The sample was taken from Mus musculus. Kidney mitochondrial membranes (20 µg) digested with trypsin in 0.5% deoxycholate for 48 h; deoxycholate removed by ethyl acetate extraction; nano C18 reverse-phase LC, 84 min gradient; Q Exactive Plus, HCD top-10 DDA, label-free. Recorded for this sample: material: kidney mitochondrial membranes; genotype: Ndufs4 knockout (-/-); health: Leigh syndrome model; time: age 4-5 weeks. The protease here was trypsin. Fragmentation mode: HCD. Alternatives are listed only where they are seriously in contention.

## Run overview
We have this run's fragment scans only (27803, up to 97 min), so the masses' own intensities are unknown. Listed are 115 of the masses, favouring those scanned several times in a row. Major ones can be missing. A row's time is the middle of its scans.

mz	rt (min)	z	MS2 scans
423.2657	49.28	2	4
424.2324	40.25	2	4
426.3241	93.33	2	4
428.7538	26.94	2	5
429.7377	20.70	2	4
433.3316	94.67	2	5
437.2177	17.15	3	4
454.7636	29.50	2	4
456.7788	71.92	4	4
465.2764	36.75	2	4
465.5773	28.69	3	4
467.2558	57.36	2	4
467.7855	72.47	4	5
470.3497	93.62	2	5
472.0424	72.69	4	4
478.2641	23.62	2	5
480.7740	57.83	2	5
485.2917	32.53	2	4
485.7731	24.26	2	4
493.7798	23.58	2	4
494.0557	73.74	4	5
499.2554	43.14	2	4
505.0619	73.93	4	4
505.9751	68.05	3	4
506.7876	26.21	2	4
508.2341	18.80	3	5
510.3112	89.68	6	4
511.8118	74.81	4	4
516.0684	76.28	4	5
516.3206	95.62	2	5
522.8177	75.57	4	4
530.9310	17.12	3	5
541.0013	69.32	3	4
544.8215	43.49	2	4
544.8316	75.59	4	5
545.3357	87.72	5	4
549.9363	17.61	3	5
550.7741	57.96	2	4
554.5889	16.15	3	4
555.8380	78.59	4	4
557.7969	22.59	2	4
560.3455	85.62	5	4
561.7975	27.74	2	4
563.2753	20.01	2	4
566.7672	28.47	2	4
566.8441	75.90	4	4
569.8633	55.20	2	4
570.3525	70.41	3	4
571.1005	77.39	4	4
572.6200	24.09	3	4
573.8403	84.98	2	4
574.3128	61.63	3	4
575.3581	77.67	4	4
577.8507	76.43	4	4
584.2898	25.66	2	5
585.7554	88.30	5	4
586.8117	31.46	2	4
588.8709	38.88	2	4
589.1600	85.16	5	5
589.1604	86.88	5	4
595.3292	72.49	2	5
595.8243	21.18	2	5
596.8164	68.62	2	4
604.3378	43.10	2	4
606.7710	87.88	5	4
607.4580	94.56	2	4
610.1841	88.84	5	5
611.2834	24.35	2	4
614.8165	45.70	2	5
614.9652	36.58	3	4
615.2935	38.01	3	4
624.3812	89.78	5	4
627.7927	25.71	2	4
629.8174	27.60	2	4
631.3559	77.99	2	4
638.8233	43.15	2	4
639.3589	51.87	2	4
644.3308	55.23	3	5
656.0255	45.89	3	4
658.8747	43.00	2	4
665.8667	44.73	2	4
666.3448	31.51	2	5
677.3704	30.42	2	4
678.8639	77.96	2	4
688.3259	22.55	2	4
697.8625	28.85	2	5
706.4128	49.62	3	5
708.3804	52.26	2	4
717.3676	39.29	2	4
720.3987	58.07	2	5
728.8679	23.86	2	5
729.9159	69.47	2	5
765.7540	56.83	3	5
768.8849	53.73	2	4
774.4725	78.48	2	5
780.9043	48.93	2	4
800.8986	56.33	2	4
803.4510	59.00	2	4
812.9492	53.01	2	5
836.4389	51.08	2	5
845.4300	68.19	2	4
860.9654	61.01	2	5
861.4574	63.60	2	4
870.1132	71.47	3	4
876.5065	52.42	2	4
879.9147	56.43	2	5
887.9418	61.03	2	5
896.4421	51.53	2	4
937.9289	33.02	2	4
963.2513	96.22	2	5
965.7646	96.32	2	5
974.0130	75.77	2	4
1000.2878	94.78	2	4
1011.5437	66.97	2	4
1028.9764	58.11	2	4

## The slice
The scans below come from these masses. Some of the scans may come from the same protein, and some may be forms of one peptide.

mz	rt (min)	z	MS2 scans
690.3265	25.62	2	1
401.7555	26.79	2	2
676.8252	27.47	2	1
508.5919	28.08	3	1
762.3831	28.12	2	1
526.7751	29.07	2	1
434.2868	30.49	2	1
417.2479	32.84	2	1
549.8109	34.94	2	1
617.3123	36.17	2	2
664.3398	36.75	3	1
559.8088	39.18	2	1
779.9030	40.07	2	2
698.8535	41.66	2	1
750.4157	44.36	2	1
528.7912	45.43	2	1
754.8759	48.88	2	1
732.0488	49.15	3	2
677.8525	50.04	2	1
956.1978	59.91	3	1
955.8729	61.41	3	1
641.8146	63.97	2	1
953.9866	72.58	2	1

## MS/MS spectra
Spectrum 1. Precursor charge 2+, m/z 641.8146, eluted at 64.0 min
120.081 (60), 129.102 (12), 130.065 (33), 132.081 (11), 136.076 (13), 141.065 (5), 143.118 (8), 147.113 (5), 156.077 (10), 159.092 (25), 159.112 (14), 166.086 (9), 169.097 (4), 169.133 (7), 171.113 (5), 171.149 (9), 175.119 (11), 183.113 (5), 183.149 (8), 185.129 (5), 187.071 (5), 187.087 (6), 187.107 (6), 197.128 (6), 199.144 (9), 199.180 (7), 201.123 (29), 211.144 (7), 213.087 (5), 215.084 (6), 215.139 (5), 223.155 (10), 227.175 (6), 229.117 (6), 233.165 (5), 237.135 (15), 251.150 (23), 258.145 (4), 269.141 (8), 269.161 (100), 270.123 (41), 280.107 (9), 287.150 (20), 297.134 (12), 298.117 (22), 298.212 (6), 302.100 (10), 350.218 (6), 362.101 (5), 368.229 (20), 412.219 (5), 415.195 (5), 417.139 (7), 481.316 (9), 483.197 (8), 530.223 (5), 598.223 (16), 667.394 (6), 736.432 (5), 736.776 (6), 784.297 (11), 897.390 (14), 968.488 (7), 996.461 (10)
ID: QWADDWLVHL
ID confidence: 99%
Fragment assignments: 159.092 (W immonium) | 251.150 (y2-H2O) | 269.161 (y2) | 287.150 (a2) | 297.134 (b2-H2O) | 298.117 (b2-NH3) | 302.100 (internal ADD) | 350.218 (y3-H2O) | 368.229 (y3) | 417.139 (internal DDW) | 481.316 (y4) | 483.197 (b4-H2O) | 530.223 (internal DDWL) | 598.223 (b5-H2O) | 667.394 (y5) | 784.297 (b6-H2O) | 897.390 (b7-H2O) | 968.488 (y8) | 996.461 (b8-H2O)

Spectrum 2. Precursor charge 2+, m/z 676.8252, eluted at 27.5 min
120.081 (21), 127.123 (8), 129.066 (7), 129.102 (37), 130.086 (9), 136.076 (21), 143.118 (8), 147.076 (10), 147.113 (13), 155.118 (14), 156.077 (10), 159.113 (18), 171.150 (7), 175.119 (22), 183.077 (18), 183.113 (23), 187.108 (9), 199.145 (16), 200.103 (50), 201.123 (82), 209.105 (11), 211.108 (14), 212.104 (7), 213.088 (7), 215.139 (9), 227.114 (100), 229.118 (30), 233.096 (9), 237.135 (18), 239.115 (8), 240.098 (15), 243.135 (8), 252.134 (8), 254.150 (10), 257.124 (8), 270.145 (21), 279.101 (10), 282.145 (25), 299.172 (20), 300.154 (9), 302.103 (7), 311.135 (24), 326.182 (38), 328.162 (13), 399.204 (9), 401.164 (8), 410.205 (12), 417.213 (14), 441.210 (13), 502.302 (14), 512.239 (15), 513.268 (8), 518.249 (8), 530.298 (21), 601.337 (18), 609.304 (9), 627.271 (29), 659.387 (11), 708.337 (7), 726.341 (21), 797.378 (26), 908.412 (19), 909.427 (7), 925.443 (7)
ID: EVAQQAVDADVHA
ID confidence: 99%
Fragment assignments: 200.103 (internal AQ) | 201.123 (a2) | 209.105 (y2-H2O) | 211.108 (b2-H2O) | 227.114 (y2) | 229.118 (b2) | 237.135 (internal VH) | 257.124 (internal QQ) | 282.145 (b3-H2O) | 299.172 (internal VAQ) | 300.154 (b3) | 326.182 (y3) | 328.162 (internal AQQ) | 401.164 (internal VDAD) | 410.205 (b4-H2O) | 441.210 (y4) | 512.239 (y5) | 518.249 (y10-H2O²⁺) | 609.304 (b6-H2O) | 627.271 (y6) | 708.337 (y7-H2O) | 726.341 (y7) | 797.378 (y8) | 908.412 (y9-NH3) | 925.443 (y9)

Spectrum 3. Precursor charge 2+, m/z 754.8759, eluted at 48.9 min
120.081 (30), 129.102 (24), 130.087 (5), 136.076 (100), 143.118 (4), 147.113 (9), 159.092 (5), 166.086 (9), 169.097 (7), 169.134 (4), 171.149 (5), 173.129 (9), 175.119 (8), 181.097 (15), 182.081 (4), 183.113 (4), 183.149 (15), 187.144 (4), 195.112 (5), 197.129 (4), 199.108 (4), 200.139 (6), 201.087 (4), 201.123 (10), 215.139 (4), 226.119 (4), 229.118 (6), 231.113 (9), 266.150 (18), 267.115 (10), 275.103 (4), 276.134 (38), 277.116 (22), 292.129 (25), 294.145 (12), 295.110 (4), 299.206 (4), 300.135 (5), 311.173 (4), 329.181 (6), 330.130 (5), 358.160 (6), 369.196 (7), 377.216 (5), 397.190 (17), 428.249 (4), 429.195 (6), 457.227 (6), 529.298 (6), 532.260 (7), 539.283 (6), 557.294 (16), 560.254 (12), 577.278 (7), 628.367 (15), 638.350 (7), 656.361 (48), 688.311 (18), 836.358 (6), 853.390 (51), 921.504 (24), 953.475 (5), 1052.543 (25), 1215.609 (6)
ID: KAEEVVPPAMYQF
ID confidence: 99%
Fragment assignments: 120.081 (F immonium) | 136.076 (Y immonium) | 166.086 (y1) | 169.097 (internal PA) | 169.134 (internal VP-CO) | 183.113 (b2-NH3) | 195.112 (internal PP) | 197.129 (internal VP) | 200.139 (b2) | 201.087 (internal AE) | 201.123 (internal EV-CO) | 229.118 (internal EV) | 266.150 (internal PPA) | 267.115 (internal MY-CO) | 276.134 (y2-H2O) | 277.116 (y2-NH3) | 292.129 (internal YQ) | 294.145 (y2) | 295.110 (internal MY) | 300.135 (internal PAM) | 311.173 (b3-H2O) | 329.181 (b3) | 330.130 (internal AEE) | 358.160 (internal EEV) | 397.190 (internal PPAM) | 429.195 (internal AEEV) | 457.227 (internal EEVV) | 529.298 (a5) | 539.283 (b5-H2O) | 557.294 (b5) | 560.254 (internal PPAMY) | 628.367 (a6) | 638.350 (b6-H2O) | 656.361 (b6) | 688.311 (internal PPAMYQ) | 836.358 (y7-NH3) | 853.390 (y7) | 921.504 (b9) | 1052.543 (b10) | 1215.609 (b11)

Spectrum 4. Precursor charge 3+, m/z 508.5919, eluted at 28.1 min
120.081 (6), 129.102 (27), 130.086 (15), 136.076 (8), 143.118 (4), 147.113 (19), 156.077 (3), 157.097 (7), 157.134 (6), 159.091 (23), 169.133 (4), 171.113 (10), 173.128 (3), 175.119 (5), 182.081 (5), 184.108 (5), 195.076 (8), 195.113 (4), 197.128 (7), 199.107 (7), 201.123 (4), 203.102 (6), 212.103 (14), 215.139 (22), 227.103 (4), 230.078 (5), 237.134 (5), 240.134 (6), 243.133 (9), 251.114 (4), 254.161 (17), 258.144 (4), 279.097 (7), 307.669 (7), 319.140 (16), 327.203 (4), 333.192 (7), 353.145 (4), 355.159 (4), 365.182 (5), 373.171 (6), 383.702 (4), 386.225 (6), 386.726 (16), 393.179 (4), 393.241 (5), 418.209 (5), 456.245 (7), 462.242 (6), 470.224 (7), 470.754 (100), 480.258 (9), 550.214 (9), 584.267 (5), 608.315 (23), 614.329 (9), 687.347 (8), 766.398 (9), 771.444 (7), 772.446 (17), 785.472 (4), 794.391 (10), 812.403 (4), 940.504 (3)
ID: NPTGVDPRPEQWK
ID confidence: 85%
Runners-up: other (15%)
Fragment assignments: 129.102 (y1-H2O) | 130.086 (y1-NH3) | 147.113 (y1) | 159.091 (W immonium) | 184.108 (a2) | 195.076 (b2-NH3) | 212.103 (b2) | 240.134 (internal TGV-H2O) | 258.144 (internal TGV) | 333.192 (y2) | 353.145 (b4-NH3) | 355.159 (internal PEQ) | 373.171 (internal TGVD) | 462.242 (y7-NH3²⁺) | 470.224 (internal PTGVD) | 470.754 (y7²⁺) | 480.258 (internal PRPE) | 584.267 (b6) | 608.315 (internal PRPEQ) | 687.347 (y5) | 794.391 (internal PRPEQW) | 940.504 (y7)

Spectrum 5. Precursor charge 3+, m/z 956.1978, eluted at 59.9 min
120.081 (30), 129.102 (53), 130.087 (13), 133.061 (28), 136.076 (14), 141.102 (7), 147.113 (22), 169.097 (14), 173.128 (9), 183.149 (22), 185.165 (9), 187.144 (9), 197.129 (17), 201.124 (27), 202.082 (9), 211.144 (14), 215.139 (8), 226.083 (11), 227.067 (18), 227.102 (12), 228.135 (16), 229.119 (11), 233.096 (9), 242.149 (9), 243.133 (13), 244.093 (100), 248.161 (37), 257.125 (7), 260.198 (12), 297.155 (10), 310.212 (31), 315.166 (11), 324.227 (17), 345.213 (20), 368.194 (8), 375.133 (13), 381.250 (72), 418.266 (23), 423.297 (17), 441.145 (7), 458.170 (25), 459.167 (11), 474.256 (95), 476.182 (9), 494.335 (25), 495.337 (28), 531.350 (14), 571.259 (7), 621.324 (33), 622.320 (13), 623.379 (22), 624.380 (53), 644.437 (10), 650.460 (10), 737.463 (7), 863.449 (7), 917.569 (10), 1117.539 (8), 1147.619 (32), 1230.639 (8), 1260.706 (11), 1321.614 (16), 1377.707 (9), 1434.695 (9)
ID: KVPILVAQEGDSLQQLN[Deamidated]DSSVIISALK
ID confidence: 85%
Runners-up: other (15%)
Fragment assignments: 129.102 (y1-H2O) | 130.087 (y1-NH3) | 147.113 (y1) | 201.124 (y4-NH3²⁺) | 211.144 (b2-NH3) | 260.198 (y2) | 418.266 (y4) | 531.350 (y5) | 644.437 (y6) | 650.460 (b6) | 917.569 (y9) | 1147.619 (y11) | 1260.706 (y12)

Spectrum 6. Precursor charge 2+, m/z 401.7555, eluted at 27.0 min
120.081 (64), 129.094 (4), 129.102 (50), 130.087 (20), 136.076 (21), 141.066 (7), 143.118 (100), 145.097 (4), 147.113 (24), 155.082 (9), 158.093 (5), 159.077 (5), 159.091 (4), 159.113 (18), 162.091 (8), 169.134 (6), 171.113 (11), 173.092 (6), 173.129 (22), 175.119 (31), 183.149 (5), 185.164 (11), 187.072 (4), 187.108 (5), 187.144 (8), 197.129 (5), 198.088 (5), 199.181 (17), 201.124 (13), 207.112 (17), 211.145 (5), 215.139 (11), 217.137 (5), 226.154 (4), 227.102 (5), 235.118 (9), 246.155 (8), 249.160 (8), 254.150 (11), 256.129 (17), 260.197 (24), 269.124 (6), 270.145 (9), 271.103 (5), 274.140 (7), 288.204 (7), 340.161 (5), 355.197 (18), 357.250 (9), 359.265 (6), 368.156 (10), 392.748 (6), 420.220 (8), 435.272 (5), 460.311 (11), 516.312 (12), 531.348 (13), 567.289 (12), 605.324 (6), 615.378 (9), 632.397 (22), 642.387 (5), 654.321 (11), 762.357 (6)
ID: GLTATVLK
ID confidence: 99%
Fragment assignments: 129.102 (y1-H2O) | 130.087 (y1-NH3) | 143.118 (a2) | 147.113 (y1) | 171.113 (b2) | 254.150 (b3-H2O) | 256.129 (internal TAT-H2O) | 260.197 (y2) | 274.140 (internal TAT) | 359.265 (y3) | 392.748 (prec-H2O²⁺) | 460.311 (y4) | 531.348 (y5) | 632.397 (y6)

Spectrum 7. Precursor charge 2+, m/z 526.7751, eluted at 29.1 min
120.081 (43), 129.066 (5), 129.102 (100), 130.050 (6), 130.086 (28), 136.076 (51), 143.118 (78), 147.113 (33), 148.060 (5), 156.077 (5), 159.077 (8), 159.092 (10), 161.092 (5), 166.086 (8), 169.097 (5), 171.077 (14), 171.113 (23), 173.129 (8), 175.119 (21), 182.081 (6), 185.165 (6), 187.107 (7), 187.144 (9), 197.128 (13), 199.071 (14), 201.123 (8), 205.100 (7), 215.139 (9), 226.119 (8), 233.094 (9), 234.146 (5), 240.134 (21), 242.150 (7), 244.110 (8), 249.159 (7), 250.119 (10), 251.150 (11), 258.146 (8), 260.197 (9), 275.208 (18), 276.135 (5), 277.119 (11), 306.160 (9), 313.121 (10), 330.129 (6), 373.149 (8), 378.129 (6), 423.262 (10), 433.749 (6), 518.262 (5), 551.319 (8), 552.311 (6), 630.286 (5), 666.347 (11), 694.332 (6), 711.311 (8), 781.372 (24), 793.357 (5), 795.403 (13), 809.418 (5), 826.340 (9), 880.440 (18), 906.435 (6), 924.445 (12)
ID: KEGWEYLK
ID confidence: 99%
Fragment assignments: 129.102 (y1-H2O) | 130.086 (y1-NH3) | 136.076 (Y immonium) | 147.113 (y1) | 159.092 (W immonium) | 240.134 (b2-H2O) | 258.146 (b2) | 260.197 (y2) | 373.149 (internal EGW) | 423.262 (y3) | 518.262 (prec-NH3²⁺) | 552.311 (y4) | 630.286 (b5) | 793.357 (b6) | 795.403 (y6) | 906.435 (b7) | 924.445 (y7)

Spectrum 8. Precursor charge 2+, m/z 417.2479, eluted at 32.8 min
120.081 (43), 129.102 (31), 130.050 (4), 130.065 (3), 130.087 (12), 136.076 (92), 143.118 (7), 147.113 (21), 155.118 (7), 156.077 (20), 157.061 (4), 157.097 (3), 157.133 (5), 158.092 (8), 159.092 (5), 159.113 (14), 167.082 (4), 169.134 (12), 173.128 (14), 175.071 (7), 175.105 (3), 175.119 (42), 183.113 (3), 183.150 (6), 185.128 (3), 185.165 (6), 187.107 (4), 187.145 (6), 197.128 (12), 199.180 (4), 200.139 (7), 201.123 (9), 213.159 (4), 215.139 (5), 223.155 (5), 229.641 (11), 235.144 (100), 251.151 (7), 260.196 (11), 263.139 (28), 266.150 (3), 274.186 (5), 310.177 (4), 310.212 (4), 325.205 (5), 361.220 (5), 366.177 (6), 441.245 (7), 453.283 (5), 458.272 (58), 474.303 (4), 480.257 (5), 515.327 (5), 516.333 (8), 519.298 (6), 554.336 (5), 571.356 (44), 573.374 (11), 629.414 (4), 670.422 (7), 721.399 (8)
ID: YVLPSVR
ID confidence: 99%
Fragment assignments: 136.076 (Y immonium) | 158.092 (y1-NH3) | 159.113 (internal SV-CO) | 175.119 (y1) | 185.165 (internal VL-CO) | 187.107 (internal SV) | 213.159 (internal VL) | 229.641 (y4²⁺) | 235.144 (a2) | 263.139 (b2) | 274.186 (y2) | 310.212 (internal VLP) | 361.220 (y3) | 441.245 (y4-NH3) | 458.272 (y4) | 554.336 (y5-NH3) | 571.356 (y5) | 670.422 (y6)

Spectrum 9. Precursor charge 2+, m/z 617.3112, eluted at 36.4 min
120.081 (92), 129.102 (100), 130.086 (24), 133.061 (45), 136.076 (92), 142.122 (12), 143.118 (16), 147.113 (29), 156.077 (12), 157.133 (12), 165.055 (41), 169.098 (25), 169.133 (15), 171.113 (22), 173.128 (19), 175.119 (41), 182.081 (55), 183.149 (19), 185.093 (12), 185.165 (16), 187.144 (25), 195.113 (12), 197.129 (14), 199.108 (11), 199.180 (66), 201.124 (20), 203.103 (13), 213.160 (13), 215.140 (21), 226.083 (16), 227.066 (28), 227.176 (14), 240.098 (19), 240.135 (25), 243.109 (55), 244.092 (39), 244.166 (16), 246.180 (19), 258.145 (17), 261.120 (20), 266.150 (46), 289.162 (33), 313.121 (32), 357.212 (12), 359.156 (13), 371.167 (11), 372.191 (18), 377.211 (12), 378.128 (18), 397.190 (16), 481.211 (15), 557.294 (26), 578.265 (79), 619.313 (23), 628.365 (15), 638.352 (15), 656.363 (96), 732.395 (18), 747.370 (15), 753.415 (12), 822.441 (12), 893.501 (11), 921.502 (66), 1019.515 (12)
Relative to scan 3, the neutral mass is about 275.13 Da lighter. Shared peaks include scan 3's b5, b6 and b9. Moved by the same mass: scan 3's y7 to 578.265 (y5 here).
ID: KAEEVVPPAMY
ID confidence: 98%
Fragment assignments: 136.076 (Y immonium) | 182.081 (y1) | 266.150 (internal PPA) | 313.121 (y2) | 377.211 (b7²⁺) | 397.190 (internal PPAM) | 481.211 (y4) | 557.294 (b5) | 578.265 (y5) | 628.365 (a6) | 638.352 (b6-H2O) | 656.363 (b6) | 753.415 (b7) | 921.502 (b9)

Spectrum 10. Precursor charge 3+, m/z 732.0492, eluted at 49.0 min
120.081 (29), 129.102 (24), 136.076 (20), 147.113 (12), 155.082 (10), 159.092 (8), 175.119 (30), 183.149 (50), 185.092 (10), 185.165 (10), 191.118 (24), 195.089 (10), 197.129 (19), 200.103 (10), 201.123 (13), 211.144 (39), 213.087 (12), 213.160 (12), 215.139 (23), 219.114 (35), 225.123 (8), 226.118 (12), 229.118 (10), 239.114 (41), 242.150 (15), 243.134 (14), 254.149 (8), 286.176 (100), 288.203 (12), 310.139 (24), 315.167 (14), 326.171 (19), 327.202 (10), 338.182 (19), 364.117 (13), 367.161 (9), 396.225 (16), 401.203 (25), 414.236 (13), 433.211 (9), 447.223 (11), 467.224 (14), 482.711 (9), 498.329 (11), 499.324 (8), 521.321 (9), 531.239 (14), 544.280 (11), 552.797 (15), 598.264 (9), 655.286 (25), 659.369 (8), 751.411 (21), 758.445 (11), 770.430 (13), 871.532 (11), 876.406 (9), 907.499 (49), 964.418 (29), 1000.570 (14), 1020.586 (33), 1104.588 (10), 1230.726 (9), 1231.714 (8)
ID: THVEMGPPDPILGVTEAFKR
ID confidence: 99%
Fragment assignments: 120.081 (F immonium) | 175.119 (y1) | 239.114 (b2) | 310.139 (internal PPD) | 326.171 (internal DPI) | 338.182 (b3) | 367.161 (internal GPPD) | 401.203 (internal VTEA) | 467.224 (b4) | 482.711 (b9²⁺) | 521.321 (y4) | 531.239 (b10²⁺) | 598.264 (b5) | 655.286 (b6) | 751.411 (y6) | 770.430 (y14²⁺) | 907.499 (y8) | 964.418 (b9) | 1020.586 (y9) | 1230.726 (y11)

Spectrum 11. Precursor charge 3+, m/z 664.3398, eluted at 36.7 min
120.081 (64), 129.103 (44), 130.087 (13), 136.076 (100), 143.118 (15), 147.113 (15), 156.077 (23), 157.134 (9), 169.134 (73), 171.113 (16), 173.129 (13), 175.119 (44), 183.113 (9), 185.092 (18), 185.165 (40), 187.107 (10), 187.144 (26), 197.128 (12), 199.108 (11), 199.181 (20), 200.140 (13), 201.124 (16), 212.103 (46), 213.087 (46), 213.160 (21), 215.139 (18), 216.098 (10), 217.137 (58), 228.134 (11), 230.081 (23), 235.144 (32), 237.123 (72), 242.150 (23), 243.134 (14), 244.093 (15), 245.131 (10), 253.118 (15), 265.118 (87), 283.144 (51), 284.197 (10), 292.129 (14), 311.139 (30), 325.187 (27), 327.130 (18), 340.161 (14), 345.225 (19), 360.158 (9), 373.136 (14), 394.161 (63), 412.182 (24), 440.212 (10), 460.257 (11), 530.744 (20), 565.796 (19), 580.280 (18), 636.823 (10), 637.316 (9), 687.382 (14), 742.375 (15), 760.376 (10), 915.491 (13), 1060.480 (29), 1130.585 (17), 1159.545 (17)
ID: VYDQELLGPSDKSEAALR
ID confidence: 30%
Runners-up: other (70%)
Fragment assignments: 136.076 (Y immonium) | 175.119 (y1) | 235.144 (a2) | 245.131 (b2-H2O) | 360.158 (b3-H2O) | 565.796 (y11²⁺) | 1130.585 (y11)

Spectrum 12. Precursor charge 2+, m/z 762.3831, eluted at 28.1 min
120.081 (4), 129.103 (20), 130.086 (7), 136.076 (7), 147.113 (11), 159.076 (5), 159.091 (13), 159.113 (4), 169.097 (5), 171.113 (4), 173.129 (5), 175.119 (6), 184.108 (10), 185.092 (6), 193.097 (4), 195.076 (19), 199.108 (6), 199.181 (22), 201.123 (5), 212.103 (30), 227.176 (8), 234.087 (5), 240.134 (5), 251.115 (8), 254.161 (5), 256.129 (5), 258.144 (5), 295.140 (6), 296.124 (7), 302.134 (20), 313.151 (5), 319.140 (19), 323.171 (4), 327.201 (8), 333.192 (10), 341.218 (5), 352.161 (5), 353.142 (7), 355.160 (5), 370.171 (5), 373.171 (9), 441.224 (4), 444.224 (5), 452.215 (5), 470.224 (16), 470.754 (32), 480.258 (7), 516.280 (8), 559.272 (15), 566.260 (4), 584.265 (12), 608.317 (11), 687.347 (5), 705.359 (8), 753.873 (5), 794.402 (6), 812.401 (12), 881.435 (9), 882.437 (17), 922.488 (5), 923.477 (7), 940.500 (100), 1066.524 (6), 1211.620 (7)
The same neutral mass as scan 4, in a different charge state and at about the same time. Recurring here: scan 4's b2, b6, y1, y2, y5, y7 and y7²⁺.
ID: NPTGVDPRPEQWK
ID confidence: 99%
Fragment assignments: 129.103 (y1-H2O) | 130.086 (y1-NH3) | 147.113 (y1) | 159.076 (internal TG) | 159.091 (W immonium) | 171.113 (internal PT-CO) | 184.108 (a2) | 195.076 (b2-NH3) | 199.108 (internal PT) | 212.103 (b2) | 240.134 (internal TGV-H2O) | 254.161 (internal PR) | 256.129 (internal PTG) | 258.144 (internal TGV) | 295.140 (b3-H2O) | 296.124 (b3-NH3) | 313.151 (b3) | 333.192 (y2) | 352.161 (b4-H2O) | 353.142 (b4-NH3) | 355.160 (internal PEQ) | 370.171 (b4) | 373.171 (internal TGVD) | 444.224 (y3-NH3) | 452.215 (b5-NH3) | 470.224 (internal PTGVD) | 470.754 (y7²⁺) | 480.258 (internal PRPE) | 566.260 (b6-H2O) | 584.265 (b6) | 608.317 (internal PRPEQ) | 687.347 (y5) | 705.359 (y12²⁺) | 753.873 (prec-NH3²⁺) | 922.488 (y7-H2O) | 923.477 (y7-NH3) | 940.500 (y7) | 1211.620 (y10)

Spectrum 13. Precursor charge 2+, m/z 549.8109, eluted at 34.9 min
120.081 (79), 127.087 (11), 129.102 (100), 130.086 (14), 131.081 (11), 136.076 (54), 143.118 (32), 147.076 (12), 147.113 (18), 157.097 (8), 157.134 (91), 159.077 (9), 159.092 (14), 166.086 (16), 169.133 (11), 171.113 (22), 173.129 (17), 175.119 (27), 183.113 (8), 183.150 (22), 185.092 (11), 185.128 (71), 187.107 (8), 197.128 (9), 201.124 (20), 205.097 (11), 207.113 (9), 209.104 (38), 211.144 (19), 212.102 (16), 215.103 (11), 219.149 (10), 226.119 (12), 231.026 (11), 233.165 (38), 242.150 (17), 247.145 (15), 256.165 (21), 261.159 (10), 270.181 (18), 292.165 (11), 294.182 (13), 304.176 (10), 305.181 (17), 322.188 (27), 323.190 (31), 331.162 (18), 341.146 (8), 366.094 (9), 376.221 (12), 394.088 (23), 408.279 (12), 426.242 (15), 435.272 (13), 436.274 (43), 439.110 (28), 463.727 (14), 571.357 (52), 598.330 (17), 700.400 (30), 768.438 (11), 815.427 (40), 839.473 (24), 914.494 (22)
ID: ALVDEPVSIR
ID confidence: 99%
Fragment assignments: 157.134 (a2) | 175.119 (y1) | 185.128 (b2) | 571.357 (y5) | 700.400 (y6) | 815.427 (y7) | 914.494 (y8)

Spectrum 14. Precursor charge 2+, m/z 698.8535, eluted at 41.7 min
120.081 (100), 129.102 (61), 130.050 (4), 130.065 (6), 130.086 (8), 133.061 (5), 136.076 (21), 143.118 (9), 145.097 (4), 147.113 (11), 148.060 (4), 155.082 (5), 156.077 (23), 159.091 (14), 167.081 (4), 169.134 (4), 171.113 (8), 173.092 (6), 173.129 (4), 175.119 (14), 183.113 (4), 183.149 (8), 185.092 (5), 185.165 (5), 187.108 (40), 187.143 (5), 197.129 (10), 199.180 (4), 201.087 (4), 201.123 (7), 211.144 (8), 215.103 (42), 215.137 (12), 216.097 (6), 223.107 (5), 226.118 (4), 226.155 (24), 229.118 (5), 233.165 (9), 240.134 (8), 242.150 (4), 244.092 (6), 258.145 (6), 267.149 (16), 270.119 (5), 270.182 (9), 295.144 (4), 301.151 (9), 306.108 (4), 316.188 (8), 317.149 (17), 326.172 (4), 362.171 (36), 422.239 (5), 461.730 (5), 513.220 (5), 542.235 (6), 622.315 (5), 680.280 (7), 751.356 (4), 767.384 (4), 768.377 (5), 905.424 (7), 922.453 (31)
ID: DVFLPKPSWGNH
ID confidence: 99%
Fragment assignments: 120.081 (F immonium) | 156.077 (y1) | 159.091 (W immonium) | 167.081 (internal PS-H2O) | 183.149 (internal LP-CO) | 185.092 (internal PS) | 187.108 (a2) | 211.144 (internal LP) | 215.103 (b2) | 226.155 (internal PK) | 270.119 (y2) | 362.171 (b3) | 461.730 (y8²⁺) | 513.220 (y4) | 542.235 (internal PSWGN) | 680.280 (y6-NH3) | 905.424 (y8-NH3) | 922.453 (y8)

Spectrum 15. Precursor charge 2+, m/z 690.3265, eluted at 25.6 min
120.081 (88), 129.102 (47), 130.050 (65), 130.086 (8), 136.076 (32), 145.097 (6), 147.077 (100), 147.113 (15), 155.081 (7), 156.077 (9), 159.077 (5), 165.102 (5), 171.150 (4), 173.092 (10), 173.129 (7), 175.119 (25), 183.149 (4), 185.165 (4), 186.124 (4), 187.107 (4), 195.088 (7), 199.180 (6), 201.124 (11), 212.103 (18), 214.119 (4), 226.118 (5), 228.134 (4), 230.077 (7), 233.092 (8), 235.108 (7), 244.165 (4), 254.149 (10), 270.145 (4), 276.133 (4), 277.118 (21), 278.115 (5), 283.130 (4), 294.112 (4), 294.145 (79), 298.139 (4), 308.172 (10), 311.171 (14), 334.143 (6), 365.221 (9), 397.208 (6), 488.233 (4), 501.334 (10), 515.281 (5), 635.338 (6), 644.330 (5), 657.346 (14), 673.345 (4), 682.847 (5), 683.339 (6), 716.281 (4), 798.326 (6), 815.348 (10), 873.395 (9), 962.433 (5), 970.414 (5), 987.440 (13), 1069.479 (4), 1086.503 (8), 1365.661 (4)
ID: ATVKDENDNVFQ
ID confidence: 99%
Fragment assignments: 120.081 (F immonium) | 130.050 (y1-NH3) | 145.097 (a2) | 147.077 (y1) | 155.081 (b2-H2O) | 173.092 (b2) | 173.129 (internal TV-CO) | 186.124 (internal NV-CO) | 201.124 (internal TV) | 214.119 (internal NV) | 230.077 (internal ND) | 244.165 (a3) | 254.149 (b3-H2O) | 276.133 (y2-H2O) | 277.118 (y2-NH3) | 294.145 (y2) | 515.281 (b5) | 644.330 (b6) | 873.395 (b8) | 970.414 (b9-NH3) | 987.440 (b9) | 1069.479 (b10-NH3) | 1086.503 (b10)

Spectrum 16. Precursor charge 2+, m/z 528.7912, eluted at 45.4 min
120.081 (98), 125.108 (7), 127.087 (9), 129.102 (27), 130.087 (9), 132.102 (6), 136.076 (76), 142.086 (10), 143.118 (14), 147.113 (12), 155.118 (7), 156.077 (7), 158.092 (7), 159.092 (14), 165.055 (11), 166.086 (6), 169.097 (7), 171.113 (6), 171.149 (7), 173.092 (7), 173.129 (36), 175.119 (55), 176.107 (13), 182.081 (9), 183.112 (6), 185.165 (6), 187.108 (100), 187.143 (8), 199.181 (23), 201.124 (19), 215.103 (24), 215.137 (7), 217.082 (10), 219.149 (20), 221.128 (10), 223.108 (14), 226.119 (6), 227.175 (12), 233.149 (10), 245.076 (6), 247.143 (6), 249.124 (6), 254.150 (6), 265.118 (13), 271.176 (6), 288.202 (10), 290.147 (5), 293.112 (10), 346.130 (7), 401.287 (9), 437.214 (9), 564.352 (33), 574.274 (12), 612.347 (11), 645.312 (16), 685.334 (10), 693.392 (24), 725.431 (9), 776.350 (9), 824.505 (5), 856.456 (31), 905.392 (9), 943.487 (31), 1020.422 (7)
ID: LSYEYLLR
ID confidence: 99%
Fragment assignments: 136.076 (Y immonium) | 158.092 (y1-NH3) | 173.129 (a2) | 175.119 (y1) | 183.112 (b2-H2O) | 201.124 (b2) | 271.176 (y2-NH3) | 288.202 (y2) | 401.287 (y3) | 564.352 (y4) | 693.392 (y5) | 856.456 (y6) | 943.487 (y7)

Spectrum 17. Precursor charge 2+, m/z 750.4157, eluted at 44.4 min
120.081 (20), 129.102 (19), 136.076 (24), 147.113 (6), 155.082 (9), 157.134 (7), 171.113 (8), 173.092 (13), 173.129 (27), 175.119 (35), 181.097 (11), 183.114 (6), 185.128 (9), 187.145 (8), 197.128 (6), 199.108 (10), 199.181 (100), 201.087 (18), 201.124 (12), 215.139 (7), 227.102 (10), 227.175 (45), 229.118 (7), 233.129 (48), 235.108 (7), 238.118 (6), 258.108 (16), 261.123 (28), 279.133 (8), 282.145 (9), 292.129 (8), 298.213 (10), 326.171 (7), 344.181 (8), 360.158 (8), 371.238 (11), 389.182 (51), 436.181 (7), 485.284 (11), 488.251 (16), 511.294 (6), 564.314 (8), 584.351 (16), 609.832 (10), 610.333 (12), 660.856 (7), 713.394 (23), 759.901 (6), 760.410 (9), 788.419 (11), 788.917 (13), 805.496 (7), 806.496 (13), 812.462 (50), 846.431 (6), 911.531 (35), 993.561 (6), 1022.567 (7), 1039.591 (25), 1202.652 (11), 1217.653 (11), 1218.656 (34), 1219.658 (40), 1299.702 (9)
ID: SLPYQVVEVNPVR
ID confidence: 99%
Fragment assignments: 136.076 (Y immonium) | 173.129 (a2) | 175.119 (y1) | 183.114 (b2-H2O) | 201.124 (b2) | 371.238 (y3) | 389.182 (internal PYQ) | 485.284 (y4) | 488.251 (internal PYQV) | 511.294 (y9-H2O²⁺) | 584.351 (y5) | 713.394 (y6) | 812.462 (y7) | 911.531 (y8) | 1022.567 (y9-NH3) | 1039.591 (y9) | 1202.652 (y10) | 1299.702 (y11)

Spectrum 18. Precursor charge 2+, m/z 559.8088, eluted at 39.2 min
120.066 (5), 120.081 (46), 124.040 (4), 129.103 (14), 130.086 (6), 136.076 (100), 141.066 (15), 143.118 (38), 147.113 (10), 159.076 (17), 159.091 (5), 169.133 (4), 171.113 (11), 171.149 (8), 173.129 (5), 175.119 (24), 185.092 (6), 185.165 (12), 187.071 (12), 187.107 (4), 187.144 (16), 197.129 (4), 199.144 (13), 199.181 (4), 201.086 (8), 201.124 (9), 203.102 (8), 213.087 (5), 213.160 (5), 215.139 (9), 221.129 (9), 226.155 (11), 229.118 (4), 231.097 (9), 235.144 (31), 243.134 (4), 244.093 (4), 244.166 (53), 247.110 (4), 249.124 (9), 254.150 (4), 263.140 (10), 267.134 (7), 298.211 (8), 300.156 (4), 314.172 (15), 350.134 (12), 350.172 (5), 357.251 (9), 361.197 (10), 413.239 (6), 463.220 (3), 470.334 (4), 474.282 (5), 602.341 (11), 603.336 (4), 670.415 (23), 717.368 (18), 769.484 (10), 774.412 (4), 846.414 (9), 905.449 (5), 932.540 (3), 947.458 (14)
ID: GEYVAEILPK
ID confidence: 99%
Fragment assignments: 129.103 (y1-H2O) | 130.086 (y1-NH3) | 136.076 (Y immonium) | 147.113 (y1) | 159.076 (a2) | 187.071 (b2) | 226.155 (y2-H2O) | 244.166 (y2) | 300.156 (internal VAE) | 314.172 (internal AEI) | 350.134 (b3) | 357.251 (y3) | 413.239 (internal VAEI) | 463.220 (internal EYVA) | 470.334 (y4) | 670.415 (y6) | 769.484 (y7) | 932.540 (y8)

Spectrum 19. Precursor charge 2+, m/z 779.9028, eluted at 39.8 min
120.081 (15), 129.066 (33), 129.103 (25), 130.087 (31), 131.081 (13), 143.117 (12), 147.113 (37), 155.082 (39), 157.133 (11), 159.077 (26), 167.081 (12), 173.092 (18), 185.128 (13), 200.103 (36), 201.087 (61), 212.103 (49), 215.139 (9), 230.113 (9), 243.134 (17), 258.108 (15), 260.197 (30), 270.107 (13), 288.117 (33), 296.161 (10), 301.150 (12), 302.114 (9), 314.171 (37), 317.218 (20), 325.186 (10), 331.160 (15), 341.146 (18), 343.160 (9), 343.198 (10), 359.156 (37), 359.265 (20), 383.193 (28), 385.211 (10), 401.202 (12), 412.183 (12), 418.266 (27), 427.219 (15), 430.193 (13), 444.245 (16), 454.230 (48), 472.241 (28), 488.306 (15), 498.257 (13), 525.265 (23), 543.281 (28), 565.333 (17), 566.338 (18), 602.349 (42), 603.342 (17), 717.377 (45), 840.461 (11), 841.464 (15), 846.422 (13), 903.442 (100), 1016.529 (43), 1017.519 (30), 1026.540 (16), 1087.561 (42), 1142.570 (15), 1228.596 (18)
ID: ASAELALGEN[Deamidated]NEVLK
ID confidence: 65%
Runners-up: ASAELALGENN[Deamidated]EVLK (35%)
Localization is not certain.
Fragment assignments (best match): 129.103 (y1-H2O) | 130.087 (y1-NH3) | 131.081 (a2) | 147.113 (y1) | 157.133 (internal LA-CO) | 159.077 (b2) | 173.092 (internal AE-CO) | 185.128 (internal LA) | 201.087 (internal AE) | 212.103 (b3-H2O) | 215.139 (internal EL-CO) | 230.113 (b3) | 243.134 (internal EL) | 260.197 (y2) | 270.107 (internal SAE-H2O) | 288.117 (internal SAE) | 296.161 (internal AEL-H2O) | 314.171 (internal AEL) | 331.160 (a4) | 341.146 (b4-H2O) | 343.160 (internal NEV) | 359.156 (b4) | 359.265 (y3) | 385.211 (internal AELA) | 401.202 (internal SAEL) | 444.245 (a5) | 454.230 (b5-H2O) | 472.241 (b5) | 488.306 (y4) | 525.265 (b6-H2O) | 543.281 (b6) | 602.349 (y5) | 717.377 (y6) | 846.422 (y7) | 903.442 (y8) | 1016.529 (y9) | 1087.561 (y10)

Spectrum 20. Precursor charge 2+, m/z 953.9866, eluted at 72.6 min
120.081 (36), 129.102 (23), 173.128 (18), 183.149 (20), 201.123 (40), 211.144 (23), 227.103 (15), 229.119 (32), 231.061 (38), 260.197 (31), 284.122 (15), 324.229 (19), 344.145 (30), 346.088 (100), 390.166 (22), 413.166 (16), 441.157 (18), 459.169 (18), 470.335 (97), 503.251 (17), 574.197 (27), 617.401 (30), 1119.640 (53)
ID: DDDLDLTPEYLFPLLK
ID confidence: 99%
Fragment assignments: 120.081 (F immonium) | 129.102 (y1-H2O) | 183.149 (internal PL-CO) | 201.123 (internal DL-CO) | 211.144 (internal PL) | 227.103 (internal PE) | 229.119 (internal DL) | 231.061 (b2) | 260.197 (y2) | 324.229 (internal PLL) | 344.145 (internal DDL) | 346.088 (b3) | 390.166 (internal PEY) | 441.157 (b4-H2O) | 459.169 (b4) | 470.335 (y4) | 503.251 (internal PEYL) | 574.197 (b5) | 617.401 (y5) | 1119.640 (y9)

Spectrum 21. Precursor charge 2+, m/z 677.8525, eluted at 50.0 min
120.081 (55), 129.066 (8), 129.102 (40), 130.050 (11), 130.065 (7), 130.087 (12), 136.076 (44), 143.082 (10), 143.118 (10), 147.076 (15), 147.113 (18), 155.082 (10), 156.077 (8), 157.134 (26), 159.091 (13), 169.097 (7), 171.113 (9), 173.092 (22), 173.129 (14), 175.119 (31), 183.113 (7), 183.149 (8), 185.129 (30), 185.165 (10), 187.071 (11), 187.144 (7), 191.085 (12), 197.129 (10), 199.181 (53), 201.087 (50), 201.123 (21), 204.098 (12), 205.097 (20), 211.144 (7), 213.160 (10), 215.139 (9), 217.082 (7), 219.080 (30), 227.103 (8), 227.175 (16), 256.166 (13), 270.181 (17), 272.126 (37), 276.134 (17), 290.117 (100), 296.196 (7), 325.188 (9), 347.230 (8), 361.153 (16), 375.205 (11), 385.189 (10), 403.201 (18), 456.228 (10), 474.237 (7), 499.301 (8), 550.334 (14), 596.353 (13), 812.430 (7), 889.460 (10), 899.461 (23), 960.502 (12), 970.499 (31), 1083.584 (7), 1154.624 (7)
ID: AEALASFDYIVR
ID confidence: 99%
Fragment assignments: 120.081 (F immonium) | 136.076 (Y immonium) | 173.092 (a2) | 175.119 (y1) | 201.087 (b2) | 256.166 (internal ALA) | 272.126 (b3) | 550.334 (y4) | 812.430 (y6) | 899.461 (y7) | 970.499 (y8) | 1083.584 (y9) | 1154.624 (y10)

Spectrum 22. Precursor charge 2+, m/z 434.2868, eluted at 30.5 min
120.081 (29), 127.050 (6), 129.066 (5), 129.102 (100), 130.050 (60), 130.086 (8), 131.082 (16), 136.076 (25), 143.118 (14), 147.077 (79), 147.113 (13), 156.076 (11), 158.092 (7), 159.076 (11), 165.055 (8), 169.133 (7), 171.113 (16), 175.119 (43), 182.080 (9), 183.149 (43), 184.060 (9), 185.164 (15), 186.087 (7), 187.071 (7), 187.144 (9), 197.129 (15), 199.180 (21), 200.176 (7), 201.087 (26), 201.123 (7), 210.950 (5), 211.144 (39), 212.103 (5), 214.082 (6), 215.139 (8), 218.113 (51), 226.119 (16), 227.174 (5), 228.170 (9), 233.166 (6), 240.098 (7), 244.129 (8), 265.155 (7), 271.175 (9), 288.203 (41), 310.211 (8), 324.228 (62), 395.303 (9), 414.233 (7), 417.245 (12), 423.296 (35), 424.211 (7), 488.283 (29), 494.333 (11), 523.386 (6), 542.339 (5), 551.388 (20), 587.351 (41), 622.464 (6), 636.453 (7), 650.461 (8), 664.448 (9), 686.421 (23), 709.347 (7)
ID: KVPILVAQ
ID confidence: 95%
Fragment assignments: 129.066 (y1-H2O) | 130.050 (y1-NH3) | 147.077 (y1) | 200.176 (a2) | 201.087 (y2-NH3) | 211.144 (b2-NH3) | 218.113 (y2) | 228.170 (b2) | 310.211 (internal VPI) | 324.228 (internal PIL) | 423.296 (internal VPIL) | 494.333 (internal PILVA) | 551.388 (b5) | 622.464 (a6) | 650.461 (b6)

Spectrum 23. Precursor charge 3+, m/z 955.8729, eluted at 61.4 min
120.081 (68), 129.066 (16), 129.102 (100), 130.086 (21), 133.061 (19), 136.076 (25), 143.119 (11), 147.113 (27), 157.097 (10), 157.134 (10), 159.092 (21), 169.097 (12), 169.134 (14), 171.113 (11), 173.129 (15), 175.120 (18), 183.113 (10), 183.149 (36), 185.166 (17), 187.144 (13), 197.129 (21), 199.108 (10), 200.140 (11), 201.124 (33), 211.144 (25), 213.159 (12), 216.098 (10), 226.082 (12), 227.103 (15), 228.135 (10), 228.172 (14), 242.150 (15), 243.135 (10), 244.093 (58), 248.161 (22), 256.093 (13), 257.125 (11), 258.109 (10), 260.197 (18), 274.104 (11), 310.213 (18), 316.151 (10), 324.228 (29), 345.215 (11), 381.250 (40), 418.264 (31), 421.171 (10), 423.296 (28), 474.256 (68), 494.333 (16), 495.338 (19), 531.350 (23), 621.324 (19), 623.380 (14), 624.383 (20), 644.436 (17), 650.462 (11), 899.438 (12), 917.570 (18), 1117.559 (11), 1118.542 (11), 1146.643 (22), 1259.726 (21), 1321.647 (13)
Compared with scan 5, the neutral mass is about 0.97 Da lighter. Shared peaks include that scan's b6, y1, y2, y4, y5, y6 and y9. Moved by the same mass: that scan's y11 to 1146.643, y12 to 1259.726.
ID: KVPILVAQEGDSLQQLNDSSVIISALK
ID confidence: 90%
Fragment assignments: 129.102 (y1-H2O) | 130.086 (y1-NH3) | 147.113 (y1) | 201.124 (y4-NH3²⁺) | 211.144 (b2-NH3) | 228.172 (b2) | 260.197 (y2) | 310.213 (internal VPI) | 316.151 (internal DSL) | 324.228 (internal PIL) | 418.264 (y4) | 423.296 (internal VPIL) | 494.333 (internal PILVA) | 531.350 (y5) | 644.436 (y6) | 650.462 (b6) | 917.570 (y9) | 1146.643 (y11) | 1259.726 (y12)

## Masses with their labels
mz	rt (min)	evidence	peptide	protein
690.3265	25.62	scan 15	ATVKDENDNVFQ	Acnat1 (or a close relative)
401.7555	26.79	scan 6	GLTATVLK	Slc25a1
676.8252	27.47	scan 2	EVAQQAVDADVHA	Mmut
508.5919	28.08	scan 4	NPTGVDPRPEQWK	Got2
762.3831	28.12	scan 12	NPTGVDPRPEQWK	Got2
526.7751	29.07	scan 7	KEGWEYLK	Micos13
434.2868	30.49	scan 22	KVPILVAQ	Ptges2
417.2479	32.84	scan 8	YVLPSVR	Got2
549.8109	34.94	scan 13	ALVDEPVSIR	Acnat1 (or a close relative)
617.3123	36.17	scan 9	KAEEVVPPAMY	Micos13
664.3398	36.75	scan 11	VYDQELLGPSDKSEAALR (only a guess)	Micos13, if the peptide is right
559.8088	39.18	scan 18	GEYVAEILPK	Ndufs3
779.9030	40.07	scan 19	ASAELALGEN[Deamidated]NEVLK (site uncertain)	Got2
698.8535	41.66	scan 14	DVFLPKPSWGNH	Got2
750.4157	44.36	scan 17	SLPYQVVEVNPVR	Ptges2
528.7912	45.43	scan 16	LSYEYLLR	Slc25a45
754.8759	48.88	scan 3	KAEEVVPPAMYQF	Micos13
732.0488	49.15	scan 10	THVEMGPPDPILGVTEAFKR	Got2
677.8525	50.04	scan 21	AEALASFDYIVR	Ptges2
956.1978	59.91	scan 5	KVPILVAQEGDSLQQLN[Deamidated]DSSVIISALK	Ptges2
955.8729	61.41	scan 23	KVPILVAQEGDSLQQLNDSSVIISALK	Ptges2
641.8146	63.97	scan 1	QWADDWLVHL	Ptges2
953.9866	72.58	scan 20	DDDLDLTPEYLFPLLK	Rhot1

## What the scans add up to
- Scans 1, 5, 17, 21, 22 and 23: 5 peptides of Prostaglandin E synthase 2 (Ptges2, Q8BWM0). These scans cover residues 123-135, 146-172, 235-244 and 254-265 of its 384 residues.
- Scans 3, 7 and 9: 3 peptides of MICOS complex subunit MIC13 (Micos13, Q8R404). These scans cover residues 43-55 and 108-115 of its 119 residues. Scan 11 may belong here too.
- Scans 4, 8, 10, 12, 14 and 19: 5 peptides of Aspartate aminotransferase, mitochondrial (Got2, P05202). These scans cover residues 34-53, 75-81, 108-122, 154-165 and 215-227 of its 430 residues.
- Scans 13 and 15: 2 peptides of Acyl-coenzyme A amino acid N-acyltransferase 1 (Acnat1, A2AKK5). These scans cover residues 12-21 and 35-46 of its 416 residues. Each could also come from a close relative.